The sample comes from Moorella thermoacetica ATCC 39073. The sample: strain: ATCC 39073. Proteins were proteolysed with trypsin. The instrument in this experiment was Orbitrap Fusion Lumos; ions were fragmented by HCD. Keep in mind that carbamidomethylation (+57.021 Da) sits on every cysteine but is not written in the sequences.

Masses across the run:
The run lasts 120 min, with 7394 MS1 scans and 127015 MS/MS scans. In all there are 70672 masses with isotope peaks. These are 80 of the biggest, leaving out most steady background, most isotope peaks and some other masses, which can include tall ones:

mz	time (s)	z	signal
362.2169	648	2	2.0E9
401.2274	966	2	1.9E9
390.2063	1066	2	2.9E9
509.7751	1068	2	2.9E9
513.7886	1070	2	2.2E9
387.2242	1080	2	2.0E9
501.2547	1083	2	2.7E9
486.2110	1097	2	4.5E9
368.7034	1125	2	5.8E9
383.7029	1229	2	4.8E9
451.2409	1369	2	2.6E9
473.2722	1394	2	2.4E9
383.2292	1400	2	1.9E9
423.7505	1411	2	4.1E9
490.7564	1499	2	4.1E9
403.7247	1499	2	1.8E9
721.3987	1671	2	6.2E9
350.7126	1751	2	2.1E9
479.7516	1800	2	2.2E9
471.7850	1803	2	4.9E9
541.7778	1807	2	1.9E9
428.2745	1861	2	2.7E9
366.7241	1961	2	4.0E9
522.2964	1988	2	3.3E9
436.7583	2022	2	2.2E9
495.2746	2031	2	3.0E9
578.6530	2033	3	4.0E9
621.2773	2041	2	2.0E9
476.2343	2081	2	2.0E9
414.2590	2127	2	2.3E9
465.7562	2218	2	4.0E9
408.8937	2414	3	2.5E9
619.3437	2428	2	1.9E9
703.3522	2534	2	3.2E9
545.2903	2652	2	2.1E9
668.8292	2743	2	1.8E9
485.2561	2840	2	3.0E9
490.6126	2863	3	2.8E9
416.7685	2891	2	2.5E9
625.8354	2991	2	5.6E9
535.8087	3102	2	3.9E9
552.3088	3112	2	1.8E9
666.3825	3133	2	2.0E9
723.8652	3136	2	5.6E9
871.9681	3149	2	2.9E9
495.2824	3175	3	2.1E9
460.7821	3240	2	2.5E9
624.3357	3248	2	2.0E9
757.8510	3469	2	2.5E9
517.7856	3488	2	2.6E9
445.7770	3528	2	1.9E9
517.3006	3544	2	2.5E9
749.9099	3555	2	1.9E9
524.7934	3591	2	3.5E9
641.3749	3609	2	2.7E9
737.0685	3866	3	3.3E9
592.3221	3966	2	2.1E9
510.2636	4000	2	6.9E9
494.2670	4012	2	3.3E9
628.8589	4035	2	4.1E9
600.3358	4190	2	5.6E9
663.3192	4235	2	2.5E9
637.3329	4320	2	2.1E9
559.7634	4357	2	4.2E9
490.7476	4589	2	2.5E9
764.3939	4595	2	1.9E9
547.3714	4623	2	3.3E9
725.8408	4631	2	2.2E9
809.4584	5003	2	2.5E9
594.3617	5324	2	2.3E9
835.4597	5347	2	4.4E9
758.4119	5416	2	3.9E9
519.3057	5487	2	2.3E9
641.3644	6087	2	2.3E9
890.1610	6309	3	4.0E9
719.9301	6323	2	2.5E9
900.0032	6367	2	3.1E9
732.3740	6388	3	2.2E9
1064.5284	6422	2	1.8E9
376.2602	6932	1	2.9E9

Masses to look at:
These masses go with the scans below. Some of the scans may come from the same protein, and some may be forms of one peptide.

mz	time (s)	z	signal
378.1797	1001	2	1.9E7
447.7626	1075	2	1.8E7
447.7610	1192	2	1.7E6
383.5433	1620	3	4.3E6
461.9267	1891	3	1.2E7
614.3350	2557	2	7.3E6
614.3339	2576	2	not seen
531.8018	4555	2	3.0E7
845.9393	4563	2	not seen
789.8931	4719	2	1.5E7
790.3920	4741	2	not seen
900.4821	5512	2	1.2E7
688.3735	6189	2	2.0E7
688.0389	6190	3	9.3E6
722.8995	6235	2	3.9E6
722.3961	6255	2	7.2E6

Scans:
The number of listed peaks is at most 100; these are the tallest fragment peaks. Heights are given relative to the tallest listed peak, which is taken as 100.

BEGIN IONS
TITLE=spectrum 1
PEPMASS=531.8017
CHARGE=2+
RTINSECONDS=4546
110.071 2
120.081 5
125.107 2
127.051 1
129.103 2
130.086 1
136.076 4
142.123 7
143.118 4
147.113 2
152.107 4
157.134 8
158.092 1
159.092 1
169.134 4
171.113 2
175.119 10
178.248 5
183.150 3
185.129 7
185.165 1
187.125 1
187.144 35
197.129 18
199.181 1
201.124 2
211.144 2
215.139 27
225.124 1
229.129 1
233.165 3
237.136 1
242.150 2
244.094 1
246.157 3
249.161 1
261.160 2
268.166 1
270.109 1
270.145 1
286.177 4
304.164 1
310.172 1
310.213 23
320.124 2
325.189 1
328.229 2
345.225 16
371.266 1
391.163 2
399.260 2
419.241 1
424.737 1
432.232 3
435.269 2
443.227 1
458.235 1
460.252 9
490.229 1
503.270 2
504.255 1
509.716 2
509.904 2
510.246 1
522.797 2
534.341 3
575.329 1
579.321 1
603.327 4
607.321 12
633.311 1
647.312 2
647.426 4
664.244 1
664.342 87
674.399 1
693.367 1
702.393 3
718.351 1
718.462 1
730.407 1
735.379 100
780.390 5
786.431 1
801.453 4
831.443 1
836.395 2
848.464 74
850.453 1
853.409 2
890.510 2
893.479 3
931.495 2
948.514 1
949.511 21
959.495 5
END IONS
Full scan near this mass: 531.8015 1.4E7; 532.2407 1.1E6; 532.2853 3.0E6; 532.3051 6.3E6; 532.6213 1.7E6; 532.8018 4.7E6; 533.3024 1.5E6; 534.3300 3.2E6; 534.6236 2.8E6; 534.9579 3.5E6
Candidate: LTLAGFDVAR (prob. 99%)
Source protein: Daunorubicin resistance ABC transporter ATP-binding subunit (Moth_2297, Q2RG55)
Interpreted peaks: 120.081 -> immonium F | 143.118 -> VA-CO internal | 157.134 -> LA-CO internal | 158.092 -> y1-NH3 | 171.113 -> VA internal | 175.119 -> y1 | 185.129 -> LA internal | 187.144 -> a2 | 197.129 -> b2-H2O | 215.139 -> b2 | 229.129 -> y2-NH3 | 242.150 -> LAG internal | 246.157 -> y2 | 268.166 -> TLA-H2O internal | 286.177 -> TLA internal | 304.164 -> y5^2+ | 310.213 -> b3-H2O | 320.124 -> GFD internal | 345.225 -> y3 | 371.266 -> a4 | 391.163 -> AGFD internal | 399.260 -> b4 | 424.737 -> y8^2+ | 443.227 -> y4-NH3 | 460.252 -> y4 | 522.797 -> precursor-H2O^2+ | 607.321 -> y5 | 647.312 -> y6-NH3 | 664.342 -> y6 | 718.351 -> y7-NH3 | 735.379 -> y7 | 831.443 -> y8-NH3 | 848.464 -> y8 | 931.495 -> y9-H2O | 949.511 -> y9
Likely co-fragmented peptide: RPYSVVLFDEIEK/3 at m/z 532.29, with 147.113 -> y1 | 504.255 -> b4 | 603.327 -> b5 | 633.311 -> y5 | 702.393 -> b6

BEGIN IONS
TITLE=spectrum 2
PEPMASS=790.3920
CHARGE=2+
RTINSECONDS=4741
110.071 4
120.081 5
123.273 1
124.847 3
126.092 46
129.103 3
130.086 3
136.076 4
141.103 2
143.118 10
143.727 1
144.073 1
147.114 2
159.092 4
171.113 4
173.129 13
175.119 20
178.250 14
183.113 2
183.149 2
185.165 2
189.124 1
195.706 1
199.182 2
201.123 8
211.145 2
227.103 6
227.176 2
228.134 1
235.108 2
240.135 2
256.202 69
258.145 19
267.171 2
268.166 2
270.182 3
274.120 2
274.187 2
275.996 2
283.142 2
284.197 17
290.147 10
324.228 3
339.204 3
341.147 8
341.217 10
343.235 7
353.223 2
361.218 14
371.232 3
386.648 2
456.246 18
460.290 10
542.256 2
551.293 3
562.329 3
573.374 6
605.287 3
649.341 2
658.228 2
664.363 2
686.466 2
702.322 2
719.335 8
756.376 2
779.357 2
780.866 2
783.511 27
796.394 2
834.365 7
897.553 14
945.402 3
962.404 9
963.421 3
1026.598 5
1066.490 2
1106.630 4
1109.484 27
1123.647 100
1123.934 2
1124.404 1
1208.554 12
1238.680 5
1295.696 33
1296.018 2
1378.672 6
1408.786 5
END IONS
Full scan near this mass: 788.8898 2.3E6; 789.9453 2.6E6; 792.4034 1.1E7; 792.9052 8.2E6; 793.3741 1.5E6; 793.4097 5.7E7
Candidate: SIGLVFQDNSLDDR with an M+1 precursor (prob. 99%)
Source protein: Daunorubicin resistance ABC transporter ATP-binding subunit (Moth_2297, Q2RG55)
Interpreted peaks: 120.081 -> immonium F | 173.129 -> a2 | 175.119 -> y1 | 183.113 -> b2-H2O | 201.123 -> b2 | 240.135 -> b3-H2O | 258.145 -> b3 | 270.182 -> GLV internal | 284.197 -> IGL internal | 290.147 -> y2 | 343.235 -> a4 | 353.223 -> b4-H2O | 371.232 -> b4 | 605.287 -> y5 | 719.335 -> y6 | 834.365 -> y7 | 945.402 -> y8-NH3 | 962.404 -> y8 | 1109.484 -> y9 | 1208.554 -> y10 | 1378.672 -> y12

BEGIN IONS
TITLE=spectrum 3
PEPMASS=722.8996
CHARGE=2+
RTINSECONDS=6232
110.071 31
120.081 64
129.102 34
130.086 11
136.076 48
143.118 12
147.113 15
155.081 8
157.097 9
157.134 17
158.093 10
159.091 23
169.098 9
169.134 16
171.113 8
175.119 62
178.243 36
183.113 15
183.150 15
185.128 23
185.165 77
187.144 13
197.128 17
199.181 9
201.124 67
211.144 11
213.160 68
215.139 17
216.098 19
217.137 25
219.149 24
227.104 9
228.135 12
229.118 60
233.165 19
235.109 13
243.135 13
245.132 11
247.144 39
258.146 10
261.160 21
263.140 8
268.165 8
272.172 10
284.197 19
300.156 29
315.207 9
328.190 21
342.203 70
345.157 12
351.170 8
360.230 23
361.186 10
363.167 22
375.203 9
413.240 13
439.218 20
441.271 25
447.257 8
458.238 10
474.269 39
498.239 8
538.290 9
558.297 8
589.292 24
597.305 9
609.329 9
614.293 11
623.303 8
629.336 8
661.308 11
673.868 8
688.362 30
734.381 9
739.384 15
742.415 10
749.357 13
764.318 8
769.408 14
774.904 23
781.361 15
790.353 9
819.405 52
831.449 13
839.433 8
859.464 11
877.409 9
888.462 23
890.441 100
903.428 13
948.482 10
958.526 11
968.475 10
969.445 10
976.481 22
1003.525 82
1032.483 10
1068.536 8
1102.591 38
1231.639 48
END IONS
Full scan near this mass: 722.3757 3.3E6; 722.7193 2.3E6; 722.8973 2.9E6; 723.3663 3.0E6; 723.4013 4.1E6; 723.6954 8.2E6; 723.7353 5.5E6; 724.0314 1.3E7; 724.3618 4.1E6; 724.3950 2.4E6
Candidate: IVEVLAMVDLADR with an M+1 precursor (prob. 99%)
Source protein: Daunorubicin resistance ABC transporter ATP-binding subunit (Moth_2297, Q2RG55)
Interpreted peaks: 158.093 -> y1-NH3 | 175.119 -> y1 | 185.165 -> a2 | 213.160 -> b2 | 284.197 -> VLA internal | 300.156 -> DLA internal | 328.190 -> VEV internal | 342.203 -> b3 | 361.186 -> y3 | 413.240 -> EVLA internal | 441.271 -> b4 | 474.269 -> y4 | 589.292 -> y5 | 688.362 -> y6 | 819.405 -> y7 | 890.441 -> y8 | 1003.525 -> y9 | 1102.591 -> y10 | 1231.639 -> y11

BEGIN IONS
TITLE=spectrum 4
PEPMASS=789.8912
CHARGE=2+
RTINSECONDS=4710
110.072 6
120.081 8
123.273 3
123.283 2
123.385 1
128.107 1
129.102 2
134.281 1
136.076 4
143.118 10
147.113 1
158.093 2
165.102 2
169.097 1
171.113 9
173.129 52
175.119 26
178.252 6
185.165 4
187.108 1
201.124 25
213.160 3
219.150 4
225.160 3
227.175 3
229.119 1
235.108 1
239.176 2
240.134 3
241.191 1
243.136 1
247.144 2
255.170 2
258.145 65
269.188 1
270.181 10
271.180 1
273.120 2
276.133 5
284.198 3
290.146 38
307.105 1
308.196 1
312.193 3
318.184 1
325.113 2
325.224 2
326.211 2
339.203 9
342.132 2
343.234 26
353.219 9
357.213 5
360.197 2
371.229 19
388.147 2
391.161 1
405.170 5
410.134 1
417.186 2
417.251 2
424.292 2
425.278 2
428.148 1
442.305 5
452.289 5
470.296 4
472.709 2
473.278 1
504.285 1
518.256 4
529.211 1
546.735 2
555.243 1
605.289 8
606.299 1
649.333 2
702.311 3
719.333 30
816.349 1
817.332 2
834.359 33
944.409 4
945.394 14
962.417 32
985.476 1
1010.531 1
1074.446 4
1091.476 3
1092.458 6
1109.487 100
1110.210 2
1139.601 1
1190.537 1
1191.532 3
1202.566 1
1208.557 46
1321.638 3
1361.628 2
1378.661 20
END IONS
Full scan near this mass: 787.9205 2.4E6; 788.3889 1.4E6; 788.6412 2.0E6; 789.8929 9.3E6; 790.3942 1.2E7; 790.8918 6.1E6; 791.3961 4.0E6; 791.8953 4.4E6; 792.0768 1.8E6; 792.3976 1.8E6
Candidate: SIGLVFQDNSLDDR (prob. 99%)
Source protein: Daunorubicin resistance ABC transporter ATP-binding subunit (Moth_2297, Q2RG55)
Interpreted peaks: 120.081 -> immonium F | 143.118 -> IG-CO internal | 158.093 -> y1-NH3 | 171.113 -> IG internal | 173.129 -> a2 | 175.119 -> y1 | 185.165 -> LV-CO internal | 201.124 -> b2 | 213.160 -> LV internal | 219.150 -> VF-CO internal | 229.119 -> LD internal | 240.134 -> b3-H2O | 247.144 -> VF internal | 258.145 -> b3 | 270.181 -> GLV internal | 273.120 -> y2-NH3 | 276.133 -> FQ internal | 284.198 -> IGL internal | 290.146 -> y2 | 343.234 -> a4 | 353.219 -> b4-H2O | 371.229 -> b4 | 388.147 -> y3-NH3 | 391.161 -> FQD internal | 405.170 -> y3 | 417.251 -> GLVF internal | 442.305 -> a5 | 452.289 -> b5-H2O | 470.296 -> b5 | 472.709 -> y8-H2O^2+ | 518.256 -> y4 | 546.735 -> y9-NH3^2+ | 555.243 -> y9^2+ | 605.289 -> y5 | 702.311 -> y6-NH3 | 719.333 -> y6 | 816.349 -> y7-H2O | 817.332 -> y7-NH3 | 834.359 -> y7 | 944.409 -> y8-H2O | 945.394 -> y8-NH3 | 962.417 -> y8 | 1091.476 -> y9-H2O | 1092.458 -> y9-NH3 | 1109.487 -> y9 | 1190.537 -> y10-H2O | 1191.532 -> y10-NH3 | 1208.557 -> y10 | 1321.638 -> y11 | 1361.628 -> y12-NH3 | 1378.661 -> y12

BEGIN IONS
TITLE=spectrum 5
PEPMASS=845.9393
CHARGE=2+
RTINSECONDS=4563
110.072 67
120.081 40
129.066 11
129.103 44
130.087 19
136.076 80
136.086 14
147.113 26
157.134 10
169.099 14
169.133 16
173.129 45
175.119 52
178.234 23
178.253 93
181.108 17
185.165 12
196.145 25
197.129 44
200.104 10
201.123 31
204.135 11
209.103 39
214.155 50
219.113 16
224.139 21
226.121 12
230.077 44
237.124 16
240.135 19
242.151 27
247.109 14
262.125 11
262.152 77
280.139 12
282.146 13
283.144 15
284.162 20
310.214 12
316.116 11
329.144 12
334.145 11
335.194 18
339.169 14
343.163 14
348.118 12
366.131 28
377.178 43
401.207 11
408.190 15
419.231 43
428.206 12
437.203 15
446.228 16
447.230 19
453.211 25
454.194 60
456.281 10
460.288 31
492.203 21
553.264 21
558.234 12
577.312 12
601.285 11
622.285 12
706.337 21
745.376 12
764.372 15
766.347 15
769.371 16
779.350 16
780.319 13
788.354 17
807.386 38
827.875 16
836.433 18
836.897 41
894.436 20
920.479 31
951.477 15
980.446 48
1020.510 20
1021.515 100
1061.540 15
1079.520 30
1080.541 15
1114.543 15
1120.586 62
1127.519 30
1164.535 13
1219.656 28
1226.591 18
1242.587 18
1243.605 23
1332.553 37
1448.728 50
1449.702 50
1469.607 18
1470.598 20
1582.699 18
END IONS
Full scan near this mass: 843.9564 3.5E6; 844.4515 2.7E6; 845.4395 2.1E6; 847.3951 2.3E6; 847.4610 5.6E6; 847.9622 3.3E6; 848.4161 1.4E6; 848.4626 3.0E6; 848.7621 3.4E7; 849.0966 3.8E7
Candidate: QLGGDVVTLTTIDDSR with an M+1 precursor (prob. 99%)
Source protein: Daunorubicin resistance ABC transporter ATP-binding subunit (Moth_2297, Q2RG55)
Interpreted peaks: 175.119 -> y1 | 214.155 -> a2 | 224.139 -> b2-H2O | 230.077 -> GGD internal | 242.151 -> b2 | 262.152 -> y2 | 282.146 -> b3-NH3 | 329.144 -> GGDV internal | 339.169 -> b4-NH3 | 343.163 -> LGGD internal | 377.178 -> y3 | 453.211 -> b5-H2O | 454.194 -> b5-NH3 | 492.203 -> y4 | 553.264 -> b6-NH3 | 706.337 -> y6 | 807.386 -> y7 | 836.433 -> precursor-H2O^2+ | 920.479 -> y8 | 1021.515 -> y9 | 1120.586 -> y10 | 1219.656 -> y11 | 1448.728 -> y14

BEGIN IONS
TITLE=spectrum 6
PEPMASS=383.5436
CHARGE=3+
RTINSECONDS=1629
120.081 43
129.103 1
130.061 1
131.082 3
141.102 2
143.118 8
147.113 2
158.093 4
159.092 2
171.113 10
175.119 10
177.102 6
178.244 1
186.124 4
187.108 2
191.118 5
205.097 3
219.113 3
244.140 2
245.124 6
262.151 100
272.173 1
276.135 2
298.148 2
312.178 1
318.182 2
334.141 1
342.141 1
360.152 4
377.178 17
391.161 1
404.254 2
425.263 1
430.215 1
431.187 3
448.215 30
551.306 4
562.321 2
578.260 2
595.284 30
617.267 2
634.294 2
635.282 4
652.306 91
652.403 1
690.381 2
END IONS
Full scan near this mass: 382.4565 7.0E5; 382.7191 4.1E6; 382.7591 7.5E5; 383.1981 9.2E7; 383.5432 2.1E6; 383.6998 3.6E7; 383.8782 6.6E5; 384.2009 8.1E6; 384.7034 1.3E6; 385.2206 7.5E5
Candidate: SAIWQHIHR with an M+1 precursor (prob. 75%)
Source protein: Daunorubicin resistance ABC transporter ATP-binding subunit (Moth_2297, Q2RG55), if the peptide is right
Interpreted peaks: 131.082 -> a2 | 158.093 -> y1-NH3 | 159.092 -> immonium W | 175.119 -> y1 | 312.178 -> y2 | 425.263 -> y3 | 562.321 -> y4 | 690.381 -> y5

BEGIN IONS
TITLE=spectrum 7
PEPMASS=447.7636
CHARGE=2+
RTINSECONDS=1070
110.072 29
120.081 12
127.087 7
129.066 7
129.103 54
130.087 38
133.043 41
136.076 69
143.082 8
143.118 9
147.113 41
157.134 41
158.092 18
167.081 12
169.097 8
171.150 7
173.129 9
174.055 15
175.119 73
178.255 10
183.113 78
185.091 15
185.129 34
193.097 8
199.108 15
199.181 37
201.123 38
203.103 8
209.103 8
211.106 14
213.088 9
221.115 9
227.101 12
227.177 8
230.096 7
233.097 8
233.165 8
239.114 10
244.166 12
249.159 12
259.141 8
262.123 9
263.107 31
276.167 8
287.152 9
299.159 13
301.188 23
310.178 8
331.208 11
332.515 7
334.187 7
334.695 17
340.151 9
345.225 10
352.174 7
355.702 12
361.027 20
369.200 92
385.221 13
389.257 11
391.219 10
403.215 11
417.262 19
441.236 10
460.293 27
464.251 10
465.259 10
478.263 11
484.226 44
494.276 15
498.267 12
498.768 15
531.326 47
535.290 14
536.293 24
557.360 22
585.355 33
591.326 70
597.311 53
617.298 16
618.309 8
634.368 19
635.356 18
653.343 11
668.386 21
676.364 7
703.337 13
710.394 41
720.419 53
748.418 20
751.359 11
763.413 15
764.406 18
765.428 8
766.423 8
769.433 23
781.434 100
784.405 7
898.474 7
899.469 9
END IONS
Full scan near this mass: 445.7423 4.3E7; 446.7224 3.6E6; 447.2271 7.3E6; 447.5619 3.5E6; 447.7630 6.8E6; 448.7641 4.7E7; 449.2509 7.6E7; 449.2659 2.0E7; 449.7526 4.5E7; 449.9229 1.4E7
Candidate: IAIIDHGR (prob. 99%)
Source protein: Daunorubicin resistance ABC transporter ATP-binding subunit (Moth_2297, Q2RG55)
Interpreted peaks: 110.072 -> immonium H | 157.134 -> a2 | 158.092 -> y1-NH3 | 175.119 -> y1 | 185.129 -> b2 | 299.159 -> y5^2+ | 352.174 -> y3-NH3 | 355.702 -> y6^2+ | 369.200 -> y3 | 391.219 -> y7^2+ | 484.226 -> y4 | 597.311 -> y5 | 710.394 -> y6 | 764.406 -> y7-NH3 | 781.434 -> y7
Likely co-fragmented peptide: EVDPETHAAITR/3 at m/z 446.89, with 276.167 -> y2 | 531.326 -> y5 | 668.386 -> y6 | 769.433 -> y7 | 898.474 -> y8

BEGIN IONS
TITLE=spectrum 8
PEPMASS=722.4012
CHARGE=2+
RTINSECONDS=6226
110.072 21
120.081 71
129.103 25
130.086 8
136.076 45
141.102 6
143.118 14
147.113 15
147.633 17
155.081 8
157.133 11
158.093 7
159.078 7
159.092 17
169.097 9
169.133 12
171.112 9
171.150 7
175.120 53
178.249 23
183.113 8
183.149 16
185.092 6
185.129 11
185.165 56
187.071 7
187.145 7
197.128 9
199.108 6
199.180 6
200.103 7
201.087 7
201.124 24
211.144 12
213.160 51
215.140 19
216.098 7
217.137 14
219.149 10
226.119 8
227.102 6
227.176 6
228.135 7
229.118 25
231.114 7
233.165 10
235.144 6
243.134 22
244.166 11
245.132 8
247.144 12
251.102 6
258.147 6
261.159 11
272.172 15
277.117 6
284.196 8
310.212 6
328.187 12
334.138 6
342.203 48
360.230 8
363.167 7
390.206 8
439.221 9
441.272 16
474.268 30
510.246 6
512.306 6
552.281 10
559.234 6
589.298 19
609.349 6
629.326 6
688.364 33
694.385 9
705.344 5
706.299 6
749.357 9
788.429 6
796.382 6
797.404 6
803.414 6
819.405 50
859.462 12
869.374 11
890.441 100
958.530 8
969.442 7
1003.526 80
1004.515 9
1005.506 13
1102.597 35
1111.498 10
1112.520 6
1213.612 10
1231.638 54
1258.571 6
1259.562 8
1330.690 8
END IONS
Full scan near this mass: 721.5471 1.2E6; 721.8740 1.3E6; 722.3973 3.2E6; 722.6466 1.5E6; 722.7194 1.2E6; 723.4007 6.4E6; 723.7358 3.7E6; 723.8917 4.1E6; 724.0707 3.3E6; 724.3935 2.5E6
Candidate: IVEVLAMVDLADR (prob. 99%)
Source protein: Daunorubicin resistance ABC transporter ATP-binding subunit (Moth_2297, Q2RG55)
Interpreted peaks: 157.133 -> LA-CO internal | 158.093 -> y1-NH3 | 159.078 -> AD-CO internal | 175.120 -> y1 | 185.129 -> LA internal | 185.165 -> a2 | 187.071 -> AD internal | 201.124 -> VE-CO internal | 213.160 -> b2 | 229.118 -> VE internal | 284.196 -> VLA internal | 328.187 -> VEV internal | 342.203 -> b3 | 441.272 -> b4 | 474.268 -> y4 | 589.298 -> y5 | 688.364 -> y6 | 819.405 -> y7 | 890.441 -> y8 | 1003.526 -> y9 | 1102.597 -> y10 | 1231.638 -> y11

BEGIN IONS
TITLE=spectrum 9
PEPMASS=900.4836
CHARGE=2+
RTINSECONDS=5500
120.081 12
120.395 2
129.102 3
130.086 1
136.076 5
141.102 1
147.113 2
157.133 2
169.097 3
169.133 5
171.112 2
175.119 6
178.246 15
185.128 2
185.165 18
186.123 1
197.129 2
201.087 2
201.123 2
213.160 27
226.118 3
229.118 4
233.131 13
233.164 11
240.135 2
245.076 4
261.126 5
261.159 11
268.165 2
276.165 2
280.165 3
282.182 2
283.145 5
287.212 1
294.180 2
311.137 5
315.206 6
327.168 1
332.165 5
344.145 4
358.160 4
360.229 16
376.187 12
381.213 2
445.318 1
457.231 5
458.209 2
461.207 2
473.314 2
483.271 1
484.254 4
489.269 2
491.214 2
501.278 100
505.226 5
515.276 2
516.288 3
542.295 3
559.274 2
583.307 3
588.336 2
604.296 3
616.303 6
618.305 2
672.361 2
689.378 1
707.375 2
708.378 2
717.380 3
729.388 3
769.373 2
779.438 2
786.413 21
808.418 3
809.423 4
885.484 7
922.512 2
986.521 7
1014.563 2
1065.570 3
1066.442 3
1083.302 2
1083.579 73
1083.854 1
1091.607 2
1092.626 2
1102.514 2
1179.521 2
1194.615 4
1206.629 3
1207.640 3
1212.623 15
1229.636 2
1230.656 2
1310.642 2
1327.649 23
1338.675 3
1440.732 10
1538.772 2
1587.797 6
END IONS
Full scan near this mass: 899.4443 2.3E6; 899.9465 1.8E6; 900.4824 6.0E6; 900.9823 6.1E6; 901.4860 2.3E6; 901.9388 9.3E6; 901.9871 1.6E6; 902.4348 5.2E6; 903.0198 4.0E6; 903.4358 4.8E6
Candidate: VLFLDEPTVGLDPQTR (prob. 99%)
Source protein: Daunorubicin resistance ABC transporter ATP-binding subunit (Moth_2297, Q2RG55)
Interpreted peaks: 120.081 -> immonium F | 171.112 -> GL internal | 175.119 -> y1 | 185.165 -> a2 | 201.123 -> TV internal | 213.160 -> b2 | 226.118 -> PQ internal | 229.118 -> LD internal | 233.164 -> LF-CO internal | 245.076 -> DE internal | 261.159 -> LF internal | 276.165 -> y2 | 327.168 -> PQT internal | 358.160 -> LDE internal | 360.229 -> b3 | 376.187 -> FLD internal | 445.318 -> a4 | 473.314 -> b4 | 483.271 -> y4-H2O | 484.254 -> y4-NH3 | 489.269 -> LFLD internal | 501.278 -> y4 | 505.226 -> FLDE internal | 542.295 -> y10^2+ | 583.307 -> PTVGLD internal | 588.336 -> b5 | 616.303 -> y5 | 717.380 -> b6 | 729.388 -> y6 | 769.373 -> y7-NH3 | 786.413 -> y7 | 885.484 -> y8 | 986.521 -> y9 | 1014.563 -> b9 | 1065.570 -> y10-H2O | 1083.579 -> y10 | 1194.615 -> y11-H2O | 1212.623 -> y11 | 1310.642 -> y12-NH3 | 1327.649 -> y12 | 1440.732 -> y13 | 1587.797 -> y14

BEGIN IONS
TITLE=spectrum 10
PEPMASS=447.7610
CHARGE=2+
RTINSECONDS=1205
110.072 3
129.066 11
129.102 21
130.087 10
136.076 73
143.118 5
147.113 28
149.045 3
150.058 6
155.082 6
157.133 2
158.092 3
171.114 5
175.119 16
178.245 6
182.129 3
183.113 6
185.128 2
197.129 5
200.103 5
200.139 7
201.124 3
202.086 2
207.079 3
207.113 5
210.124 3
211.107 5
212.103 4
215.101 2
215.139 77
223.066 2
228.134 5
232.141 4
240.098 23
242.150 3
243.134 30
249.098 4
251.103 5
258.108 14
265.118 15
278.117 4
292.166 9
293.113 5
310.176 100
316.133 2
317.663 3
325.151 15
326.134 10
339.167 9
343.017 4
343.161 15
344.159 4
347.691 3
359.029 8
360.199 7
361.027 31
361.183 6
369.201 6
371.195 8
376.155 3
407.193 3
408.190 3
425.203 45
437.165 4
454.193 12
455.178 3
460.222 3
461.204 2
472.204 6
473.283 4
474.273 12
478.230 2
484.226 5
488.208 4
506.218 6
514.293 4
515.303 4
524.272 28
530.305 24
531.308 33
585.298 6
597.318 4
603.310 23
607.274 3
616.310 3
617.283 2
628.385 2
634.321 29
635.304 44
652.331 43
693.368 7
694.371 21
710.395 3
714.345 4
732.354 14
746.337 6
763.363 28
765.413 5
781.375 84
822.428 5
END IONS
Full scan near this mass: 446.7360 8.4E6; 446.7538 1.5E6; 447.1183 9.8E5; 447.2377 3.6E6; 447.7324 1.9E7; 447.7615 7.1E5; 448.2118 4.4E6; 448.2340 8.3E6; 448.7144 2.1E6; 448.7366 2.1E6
Same precursor as scan 7, but 2 min later. Shared peaks include that scan's b2, y1, y3, y4, y5 and y6.
Candidate: IAIIDHGR (prob. 90%)
Source protein: Daunorubicin resistance ABC transporter ATP-binding subunit (Moth_2297, Q2RG55)
Interpreted peaks: 110.072 -> immonium H | 157.133 -> a2 | 158.092 -> y1-NH3 | 175.119 -> y1 | 185.128 -> b2 | 232.141 -> y2 | 369.201 -> y3 | 484.226 -> y4 | 597.318 -> y5 | 693.368 -> y6-NH3 | 710.395 -> y6
Likely co-fragmented peptide: IEQVDYK/2 at m/z 447.73, with 147.113 -> y1 | 243.134 -> b2 | 310.176 -> y2 | 371.195 -> b3 | 425.203 -> y3 | 524.272 -> y4 | 652.331 -> y5 | 781.375 -> y6

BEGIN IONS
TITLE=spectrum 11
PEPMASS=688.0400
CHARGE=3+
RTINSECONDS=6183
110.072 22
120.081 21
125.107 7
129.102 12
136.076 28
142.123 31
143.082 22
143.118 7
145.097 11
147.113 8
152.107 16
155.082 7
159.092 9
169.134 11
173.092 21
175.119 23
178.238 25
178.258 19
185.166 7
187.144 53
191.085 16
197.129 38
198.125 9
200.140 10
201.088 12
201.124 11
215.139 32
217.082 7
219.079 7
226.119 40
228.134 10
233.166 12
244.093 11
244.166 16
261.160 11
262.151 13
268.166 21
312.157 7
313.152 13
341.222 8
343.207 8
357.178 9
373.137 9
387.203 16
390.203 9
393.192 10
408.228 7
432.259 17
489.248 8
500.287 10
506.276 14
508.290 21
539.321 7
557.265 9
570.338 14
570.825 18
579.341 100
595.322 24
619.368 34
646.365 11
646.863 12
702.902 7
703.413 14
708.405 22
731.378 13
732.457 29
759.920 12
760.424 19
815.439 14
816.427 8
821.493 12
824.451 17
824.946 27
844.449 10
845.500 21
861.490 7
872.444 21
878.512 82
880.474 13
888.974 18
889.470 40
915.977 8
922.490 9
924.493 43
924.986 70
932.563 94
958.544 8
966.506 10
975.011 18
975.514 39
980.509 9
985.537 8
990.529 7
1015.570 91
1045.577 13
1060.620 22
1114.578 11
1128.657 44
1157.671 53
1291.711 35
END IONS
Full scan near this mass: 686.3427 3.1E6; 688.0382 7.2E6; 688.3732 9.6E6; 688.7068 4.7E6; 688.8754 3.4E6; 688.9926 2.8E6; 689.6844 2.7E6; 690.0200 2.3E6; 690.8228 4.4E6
Candidate: LTAEENLYLHGLLYGLSR (prob. 99%)
Source protein: Daunorubicin resistance ABC transporter ATP-binding subunit (Moth_2297, Q2RG55)
Interpreted peaks: 110.072 -> immonium H | 136.076 -> immonium Y | 175.119 -> y1 | 187.144 -> a2 | 197.129 -> b2-H2O | 215.139 -> b2 | 262.151 -> y2 | 268.166 -> b3-H2O | 357.178 -> ENL internal | 373.137 -> EEN internal | 432.259 -> y4 | 508.290 -> y9^2+ | 595.322 -> y5 | 646.365 -> y11^2+ | 646.863 -> y11^2+ iso1 | 702.902 -> y12^2+ | 708.405 -> y6 | 759.920 -> y13^2+ | 760.424 -> y13^2+ iso1 | 815.439 -> y14-H2O^2+ | 821.493 -> y7 | 824.451 -> y14^2+ | 824.946 -> y14^2+ iso1 | 844.449 -> b15^2+ | 861.490 -> y8-NH3 | 878.512 -> y8 | 888.974 -> y15^2+ | 915.977 -> y16-NH3^2+ | 924.493 -> y16^2+ | 924.986 -> y16^2+ iso1 | 966.506 -> y17-NH3^2+ | 975.011 -> y17^2+ | 975.514 -> y17^2+ iso1 | 1015.570 -> y9 | 1128.657 -> y10 | 1291.711 -> y11

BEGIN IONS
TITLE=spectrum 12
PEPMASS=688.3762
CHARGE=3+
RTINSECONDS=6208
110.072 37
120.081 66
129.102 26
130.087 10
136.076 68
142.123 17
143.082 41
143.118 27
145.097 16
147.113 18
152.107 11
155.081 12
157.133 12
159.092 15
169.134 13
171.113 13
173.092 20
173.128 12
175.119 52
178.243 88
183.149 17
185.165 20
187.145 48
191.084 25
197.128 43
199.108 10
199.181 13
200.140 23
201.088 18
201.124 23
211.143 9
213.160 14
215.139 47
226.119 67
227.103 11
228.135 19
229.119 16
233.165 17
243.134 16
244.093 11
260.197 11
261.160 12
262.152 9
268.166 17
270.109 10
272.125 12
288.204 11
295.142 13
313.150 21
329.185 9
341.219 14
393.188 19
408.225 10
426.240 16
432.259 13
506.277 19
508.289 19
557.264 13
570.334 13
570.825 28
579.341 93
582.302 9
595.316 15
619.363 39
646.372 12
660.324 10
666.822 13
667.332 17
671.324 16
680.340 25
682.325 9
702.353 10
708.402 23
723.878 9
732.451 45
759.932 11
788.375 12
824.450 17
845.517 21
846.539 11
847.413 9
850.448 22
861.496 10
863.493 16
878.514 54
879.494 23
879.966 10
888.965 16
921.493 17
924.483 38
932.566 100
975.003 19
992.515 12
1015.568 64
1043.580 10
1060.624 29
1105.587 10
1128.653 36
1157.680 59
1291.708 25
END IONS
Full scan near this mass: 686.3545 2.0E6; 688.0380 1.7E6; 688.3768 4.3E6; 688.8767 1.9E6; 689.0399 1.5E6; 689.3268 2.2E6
Candidate: LTAEENLYLHGLLYGLSR with an M+1 precursor (prob. 99%)
Source protein: Daunorubicin resistance ABC transporter ATP-binding subunit (Moth_2297, Q2RG55)
Interpreted peaks: 110.072 -> immonium H | 136.076 -> immonium Y | 175.119 -> y1 | 187.145 -> a2 | 197.128 -> b2-H2O | 215.139 -> b2 | 262.152 -> y2 | 268.166 -> b3-H2O | 432.259 -> y4 | 508.289 -> y9^2+ | 595.316 -> y5 | 646.372 -> y11^2+ | 708.402 -> y6 | 759.932 -> y13^2+ | 824.450 -> y14^2+ | 861.496 -> y8-NH3 | 878.514 -> y8 | 879.966 -> y15-H2O^2+ | 888.965 -> y15^2+ | 924.483 -> y16^2+ | 975.003 -> y17^2+ | 1015.568 -> y9 | 1128.653 -> y10 | 1291.708 -> y11

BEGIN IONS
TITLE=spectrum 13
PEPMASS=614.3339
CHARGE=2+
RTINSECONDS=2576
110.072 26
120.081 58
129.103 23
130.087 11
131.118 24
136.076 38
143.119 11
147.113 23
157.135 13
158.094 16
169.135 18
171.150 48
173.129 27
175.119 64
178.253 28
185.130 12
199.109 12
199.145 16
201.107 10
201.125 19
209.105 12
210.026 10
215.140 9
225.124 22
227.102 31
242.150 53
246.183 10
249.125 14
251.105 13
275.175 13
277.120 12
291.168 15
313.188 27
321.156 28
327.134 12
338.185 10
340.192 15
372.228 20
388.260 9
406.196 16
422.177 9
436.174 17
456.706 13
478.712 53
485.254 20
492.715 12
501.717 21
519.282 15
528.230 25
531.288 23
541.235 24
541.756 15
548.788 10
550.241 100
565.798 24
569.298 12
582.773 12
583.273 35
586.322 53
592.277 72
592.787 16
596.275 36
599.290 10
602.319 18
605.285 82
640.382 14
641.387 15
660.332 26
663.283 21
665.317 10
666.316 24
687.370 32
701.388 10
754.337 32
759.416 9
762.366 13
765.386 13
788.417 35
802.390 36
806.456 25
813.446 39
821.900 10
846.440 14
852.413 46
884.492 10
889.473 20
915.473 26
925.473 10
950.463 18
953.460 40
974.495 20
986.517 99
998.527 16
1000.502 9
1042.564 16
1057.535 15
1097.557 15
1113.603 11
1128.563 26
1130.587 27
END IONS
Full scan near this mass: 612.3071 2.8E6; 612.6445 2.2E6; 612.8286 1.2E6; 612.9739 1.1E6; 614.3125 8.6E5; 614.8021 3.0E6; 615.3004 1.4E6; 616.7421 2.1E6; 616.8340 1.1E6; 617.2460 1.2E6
Candidate: IQALDTPDNLK (prob. 99%)
Source protein: Daunorubicin resistance ABC transporter ATP-binding subunit (Moth_2297, Q2RG55)
Interpreted peaks: 129.103 -> y1-H2O | 130.087 -> y1-NH3 | 147.113 -> y1 | 225.124 -> b2-NH3 | 242.150 -> b2 | 313.188 -> b3 | 485.254 -> y9-NH3^2+ | 548.788 -> y10-H2O^2+ | 569.298 -> y5-NH3 | 586.322 -> y5 | 687.370 -> y6 | 802.390 -> y7 | 915.473 -> y8 | 950.463 -> b9-H2O | 986.517 -> y9 | 1097.557 -> y10-NH3
Likely co-fragmented peptide: AGFTSVM[Oxidation]IDGSK/2 at m/z 614.80, with 291.168 -> y3 | 406.196 -> y4 | 519.282 -> y5 | 666.316 -> y6 | 765.386 -> y7 | 852.413 -> y8 | 953.460 -> y9

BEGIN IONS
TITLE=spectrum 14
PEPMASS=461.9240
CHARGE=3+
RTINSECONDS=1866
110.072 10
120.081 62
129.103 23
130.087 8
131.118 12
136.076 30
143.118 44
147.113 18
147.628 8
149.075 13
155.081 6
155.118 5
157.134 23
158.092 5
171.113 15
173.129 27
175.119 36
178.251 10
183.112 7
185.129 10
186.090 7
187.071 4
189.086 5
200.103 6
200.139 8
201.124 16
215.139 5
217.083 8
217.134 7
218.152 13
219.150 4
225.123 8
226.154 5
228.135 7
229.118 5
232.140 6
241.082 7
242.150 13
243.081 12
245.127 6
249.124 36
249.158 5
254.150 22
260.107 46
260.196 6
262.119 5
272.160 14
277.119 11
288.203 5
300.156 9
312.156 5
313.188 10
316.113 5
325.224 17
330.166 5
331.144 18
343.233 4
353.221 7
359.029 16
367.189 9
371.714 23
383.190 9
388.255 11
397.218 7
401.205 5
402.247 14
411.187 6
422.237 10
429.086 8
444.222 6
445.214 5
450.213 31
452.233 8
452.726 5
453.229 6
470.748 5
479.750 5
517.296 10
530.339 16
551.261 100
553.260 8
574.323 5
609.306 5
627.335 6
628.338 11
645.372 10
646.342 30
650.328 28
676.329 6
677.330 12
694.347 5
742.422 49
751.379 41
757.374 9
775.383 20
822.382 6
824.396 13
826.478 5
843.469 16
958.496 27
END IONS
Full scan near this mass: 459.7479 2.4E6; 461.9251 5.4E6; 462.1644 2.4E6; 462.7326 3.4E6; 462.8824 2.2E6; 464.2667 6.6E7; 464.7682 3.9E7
Relative to scan 13, the neutral mass is about 156.10 Da heavier. Shared peaks include scan 13's b2 and b3. Shifted by that mass: that scan's y5 to 742.422 (y6 here), y6 to 843.469 (y7 here), y7 to 958.496 (y8 here).
Candidate: IQALDTPDNLKR (prob. 99%)
Source protein: Daunorubicin resistance ABC transporter ATP-binding subunit (Moth_2297, Q2RG55)
Interpreted peaks: 158.092 -> y1-NH3 | 175.119 -> y1 | 200.139 -> y3-NH3^2+ | 225.123 -> b2-NH3 | 242.150 -> b2 | 313.188 -> b3 | 371.714 -> y6^2+ | 422.237 -> y7^2+ | 470.748 -> y8-H2O^2+ | 479.750 -> y8^2+ | 530.339 -> y4 | 628.338 -> y5-NH3 | 645.372 -> y5 | 742.422 -> y6 | 843.469 -> y7 | 958.496 -> y8
Likely co-fragmented peptide: GLTVTGMSR/2 at m/z 461.25, with 171.113 -> b2 | 272.160 -> b3 | 450.213 -> y4 | 551.261 -> y5 | 650.328 -> y6 | 751.379 -> y7

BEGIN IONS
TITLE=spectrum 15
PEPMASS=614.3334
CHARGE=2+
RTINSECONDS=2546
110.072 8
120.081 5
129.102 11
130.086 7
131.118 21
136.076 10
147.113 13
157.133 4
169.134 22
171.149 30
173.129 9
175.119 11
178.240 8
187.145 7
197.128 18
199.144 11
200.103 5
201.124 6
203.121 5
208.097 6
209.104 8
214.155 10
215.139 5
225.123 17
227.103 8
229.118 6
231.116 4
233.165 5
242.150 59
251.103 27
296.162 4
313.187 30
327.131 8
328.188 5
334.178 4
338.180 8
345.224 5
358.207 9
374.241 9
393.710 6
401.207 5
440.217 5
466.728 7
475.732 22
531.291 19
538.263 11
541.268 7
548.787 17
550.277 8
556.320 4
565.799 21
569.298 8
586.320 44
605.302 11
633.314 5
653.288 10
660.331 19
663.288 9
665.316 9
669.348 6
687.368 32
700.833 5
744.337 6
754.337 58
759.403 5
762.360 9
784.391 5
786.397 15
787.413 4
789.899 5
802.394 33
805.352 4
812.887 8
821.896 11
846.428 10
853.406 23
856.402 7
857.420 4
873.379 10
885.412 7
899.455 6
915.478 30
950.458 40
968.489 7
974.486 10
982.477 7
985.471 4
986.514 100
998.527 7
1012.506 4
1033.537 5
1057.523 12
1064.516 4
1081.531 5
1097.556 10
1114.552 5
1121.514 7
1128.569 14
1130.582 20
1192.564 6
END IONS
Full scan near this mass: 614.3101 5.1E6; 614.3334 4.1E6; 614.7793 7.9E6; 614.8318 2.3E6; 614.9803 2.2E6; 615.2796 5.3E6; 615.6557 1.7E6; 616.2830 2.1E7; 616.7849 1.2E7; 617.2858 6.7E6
Same precursor as scan 13. The peaks in common include scan 13's b2, b3, y1, y5, y6, y7, y8 and y9.
Candidate: IQALDTPDNLK (prob. 99%)
Source protein: Daunorubicin resistance ABC transporter ATP-binding subunit (Moth_2297, Q2RG55)
Interpreted peaks: 129.102 -> y1-H2O | 130.086 -> y1-NH3 | 147.113 -> y1 | 214.155 -> a2 | 225.123 -> b2-NH3 | 242.150 -> b2 | 296.162 -> b3-NH3 | 313.187 -> b3 | 327.131 -> PDN internal | 374.241 -> y3 | 440.217 -> PDNL internal | 548.787 -> y10-H2O^2+ | 569.298 -> y5-NH3 | 586.320 -> y5 | 687.368 -> y6 | 784.391 -> y7-H2O | 802.394 -> y7 | 915.478 -> y8 | 950.458 -> b9-H2O | 986.514 -> y9 | 1097.556 -> y10-NH3
Likely co-fragmented peptide: VVEIAHAM[Oxidation]GASVEGELGR/3 at m/z 614.31, with 175.119 -> y1 | 199.144 -> b2 | 328.188 -> b3 | 345.224 -> y3 | 531.291 -> y5 | 660.331 -> y6 | 759.403 -> y7 | 846.428 -> y8 | 974.486 -> y10 | 1192.564 -> y12

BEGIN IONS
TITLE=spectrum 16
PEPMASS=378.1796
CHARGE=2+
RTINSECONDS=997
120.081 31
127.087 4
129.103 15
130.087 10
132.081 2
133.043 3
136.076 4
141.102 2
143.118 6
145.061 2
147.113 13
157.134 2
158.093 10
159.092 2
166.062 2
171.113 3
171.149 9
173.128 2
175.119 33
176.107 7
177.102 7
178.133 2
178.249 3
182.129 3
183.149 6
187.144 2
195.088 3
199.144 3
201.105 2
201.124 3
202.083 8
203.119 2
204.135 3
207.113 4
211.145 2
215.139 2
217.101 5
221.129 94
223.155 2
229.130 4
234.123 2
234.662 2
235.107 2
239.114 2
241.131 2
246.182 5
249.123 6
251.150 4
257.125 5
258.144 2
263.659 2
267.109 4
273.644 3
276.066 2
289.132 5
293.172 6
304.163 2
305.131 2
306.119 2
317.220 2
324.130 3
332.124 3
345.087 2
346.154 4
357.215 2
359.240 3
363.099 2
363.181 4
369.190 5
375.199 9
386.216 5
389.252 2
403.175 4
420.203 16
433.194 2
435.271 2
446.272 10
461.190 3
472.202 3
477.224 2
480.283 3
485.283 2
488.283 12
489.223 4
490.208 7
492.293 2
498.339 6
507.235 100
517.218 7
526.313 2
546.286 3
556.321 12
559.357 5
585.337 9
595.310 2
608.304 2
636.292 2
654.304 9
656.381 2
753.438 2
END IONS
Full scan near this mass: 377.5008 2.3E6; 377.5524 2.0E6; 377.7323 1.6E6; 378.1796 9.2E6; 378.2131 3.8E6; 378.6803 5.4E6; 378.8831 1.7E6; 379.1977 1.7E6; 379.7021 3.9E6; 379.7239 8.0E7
Candidate: TFSGGMR (prob. 99%)
Source protein: Daunorubicin resistance ABC transporter ATP-binding subunit (Moth_2297, Q2RG55)
Interpreted peaks: 120.081 -> immonium F | 145.061 -> SG internal | 158.093 -> y1-NH3 | 175.119 -> y1 | 202.083 -> SGG internal | 207.113 -> FS-CO internal | 221.129 -> a2 | 235.107 -> FS internal | 249.123 -> b2 | 289.132 -> y2-NH3 | 346.154 -> y3-NH3 | 363.181 -> y3 | 403.175 -> y4-NH3 | 420.203 -> y4 | 489.223 -> y5-H2O | 490.208 -> y5-NH3 | 507.235 -> y5 | 636.292 -> y6-H2O | 654.304 -> y6

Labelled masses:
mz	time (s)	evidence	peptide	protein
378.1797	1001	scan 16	TFSGGMR	Daunorubicin resistance ABC transporter ATP-binding subunit (Q2RG55)
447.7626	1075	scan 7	IAIIDHGR	Daunorubicin resistance ABC transporter ATP-binding subunit (Q2RG55)
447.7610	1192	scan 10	IAIIDHGR	Daunorubicin resistance ABC transporter ATP-binding subunit (Q2RG55)
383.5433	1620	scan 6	SAIWQHIHR with an M+1 precursor (uncertain)	Daunorubicin resistance ABC transporter ATP-binding subunit (Q2RG55), if the peptide is right
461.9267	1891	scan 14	IQALDTPDNLKR	Daunorubicin resistance ABC transporter ATP-binding subunit (Q2RG55)
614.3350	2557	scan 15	IQALDTPDNLK	Daunorubicin resistance ABC transporter ATP-binding subunit (Q2RG55)
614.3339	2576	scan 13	IQALDTPDNLK	Daunorubicin resistance ABC transporter ATP-binding subunit (Q2RG55)
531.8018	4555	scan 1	LTLAGFDVAR	Daunorubicin resistance ABC transporter ATP-binding subunit (Q2RG55)
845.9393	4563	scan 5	QLGGDVVTLTTIDDSR with an M+1 precursor	Daunorubicin resistance ABC transporter ATP-binding subunit (Q2RG55)
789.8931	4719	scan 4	SIGLVFQDNSLDDR	Daunorubicin resistance ABC transporter ATP-binding subunit (Q2RG55)
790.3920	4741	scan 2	SIGLVFQDNSLDDR with an M+1 precursor	Daunorubicin resistance ABC transporter ATP-binding subunit (Q2RG55)
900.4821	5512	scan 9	VLFLDEPTVGLDPQTR	Daunorubicin resistance ABC transporter ATP-binding subunit (Q2RG55)
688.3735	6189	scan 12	LTAEENLYLHGLLYGLSR with an M+1 precursor	Daunorubicin resistance ABC transporter ATP-binding subunit (Q2RG55)
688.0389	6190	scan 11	LTAEENLYLHGLLYGLSR	Daunorubicin resistance ABC transporter ATP-binding subunit (Q2RG55)
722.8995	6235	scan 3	IVEVLAMVDLADR with an M+1 precursor	Daunorubicin resistance ABC transporter ATP-binding subunit (Q2RG55)
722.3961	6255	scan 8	IVEVLAMVDLADR	Daunorubicin resistance ABC transporter ATP-binding subunit (Q2RG55)

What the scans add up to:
- Scans 1, 2, 3, 4, 5, 7, 8, 9, 10, 11, 12, 13, 14, 15 and 16: 10 peptides of Daunorubicin resistance ABC transporter ATP-binding subunit (Moth_2297, Q2RG55). These scans cover residues 60-69, 77-108, 115-127, 134-140, 155-170 and 204-239 of its 325 residues. Scan 6 may belong here too.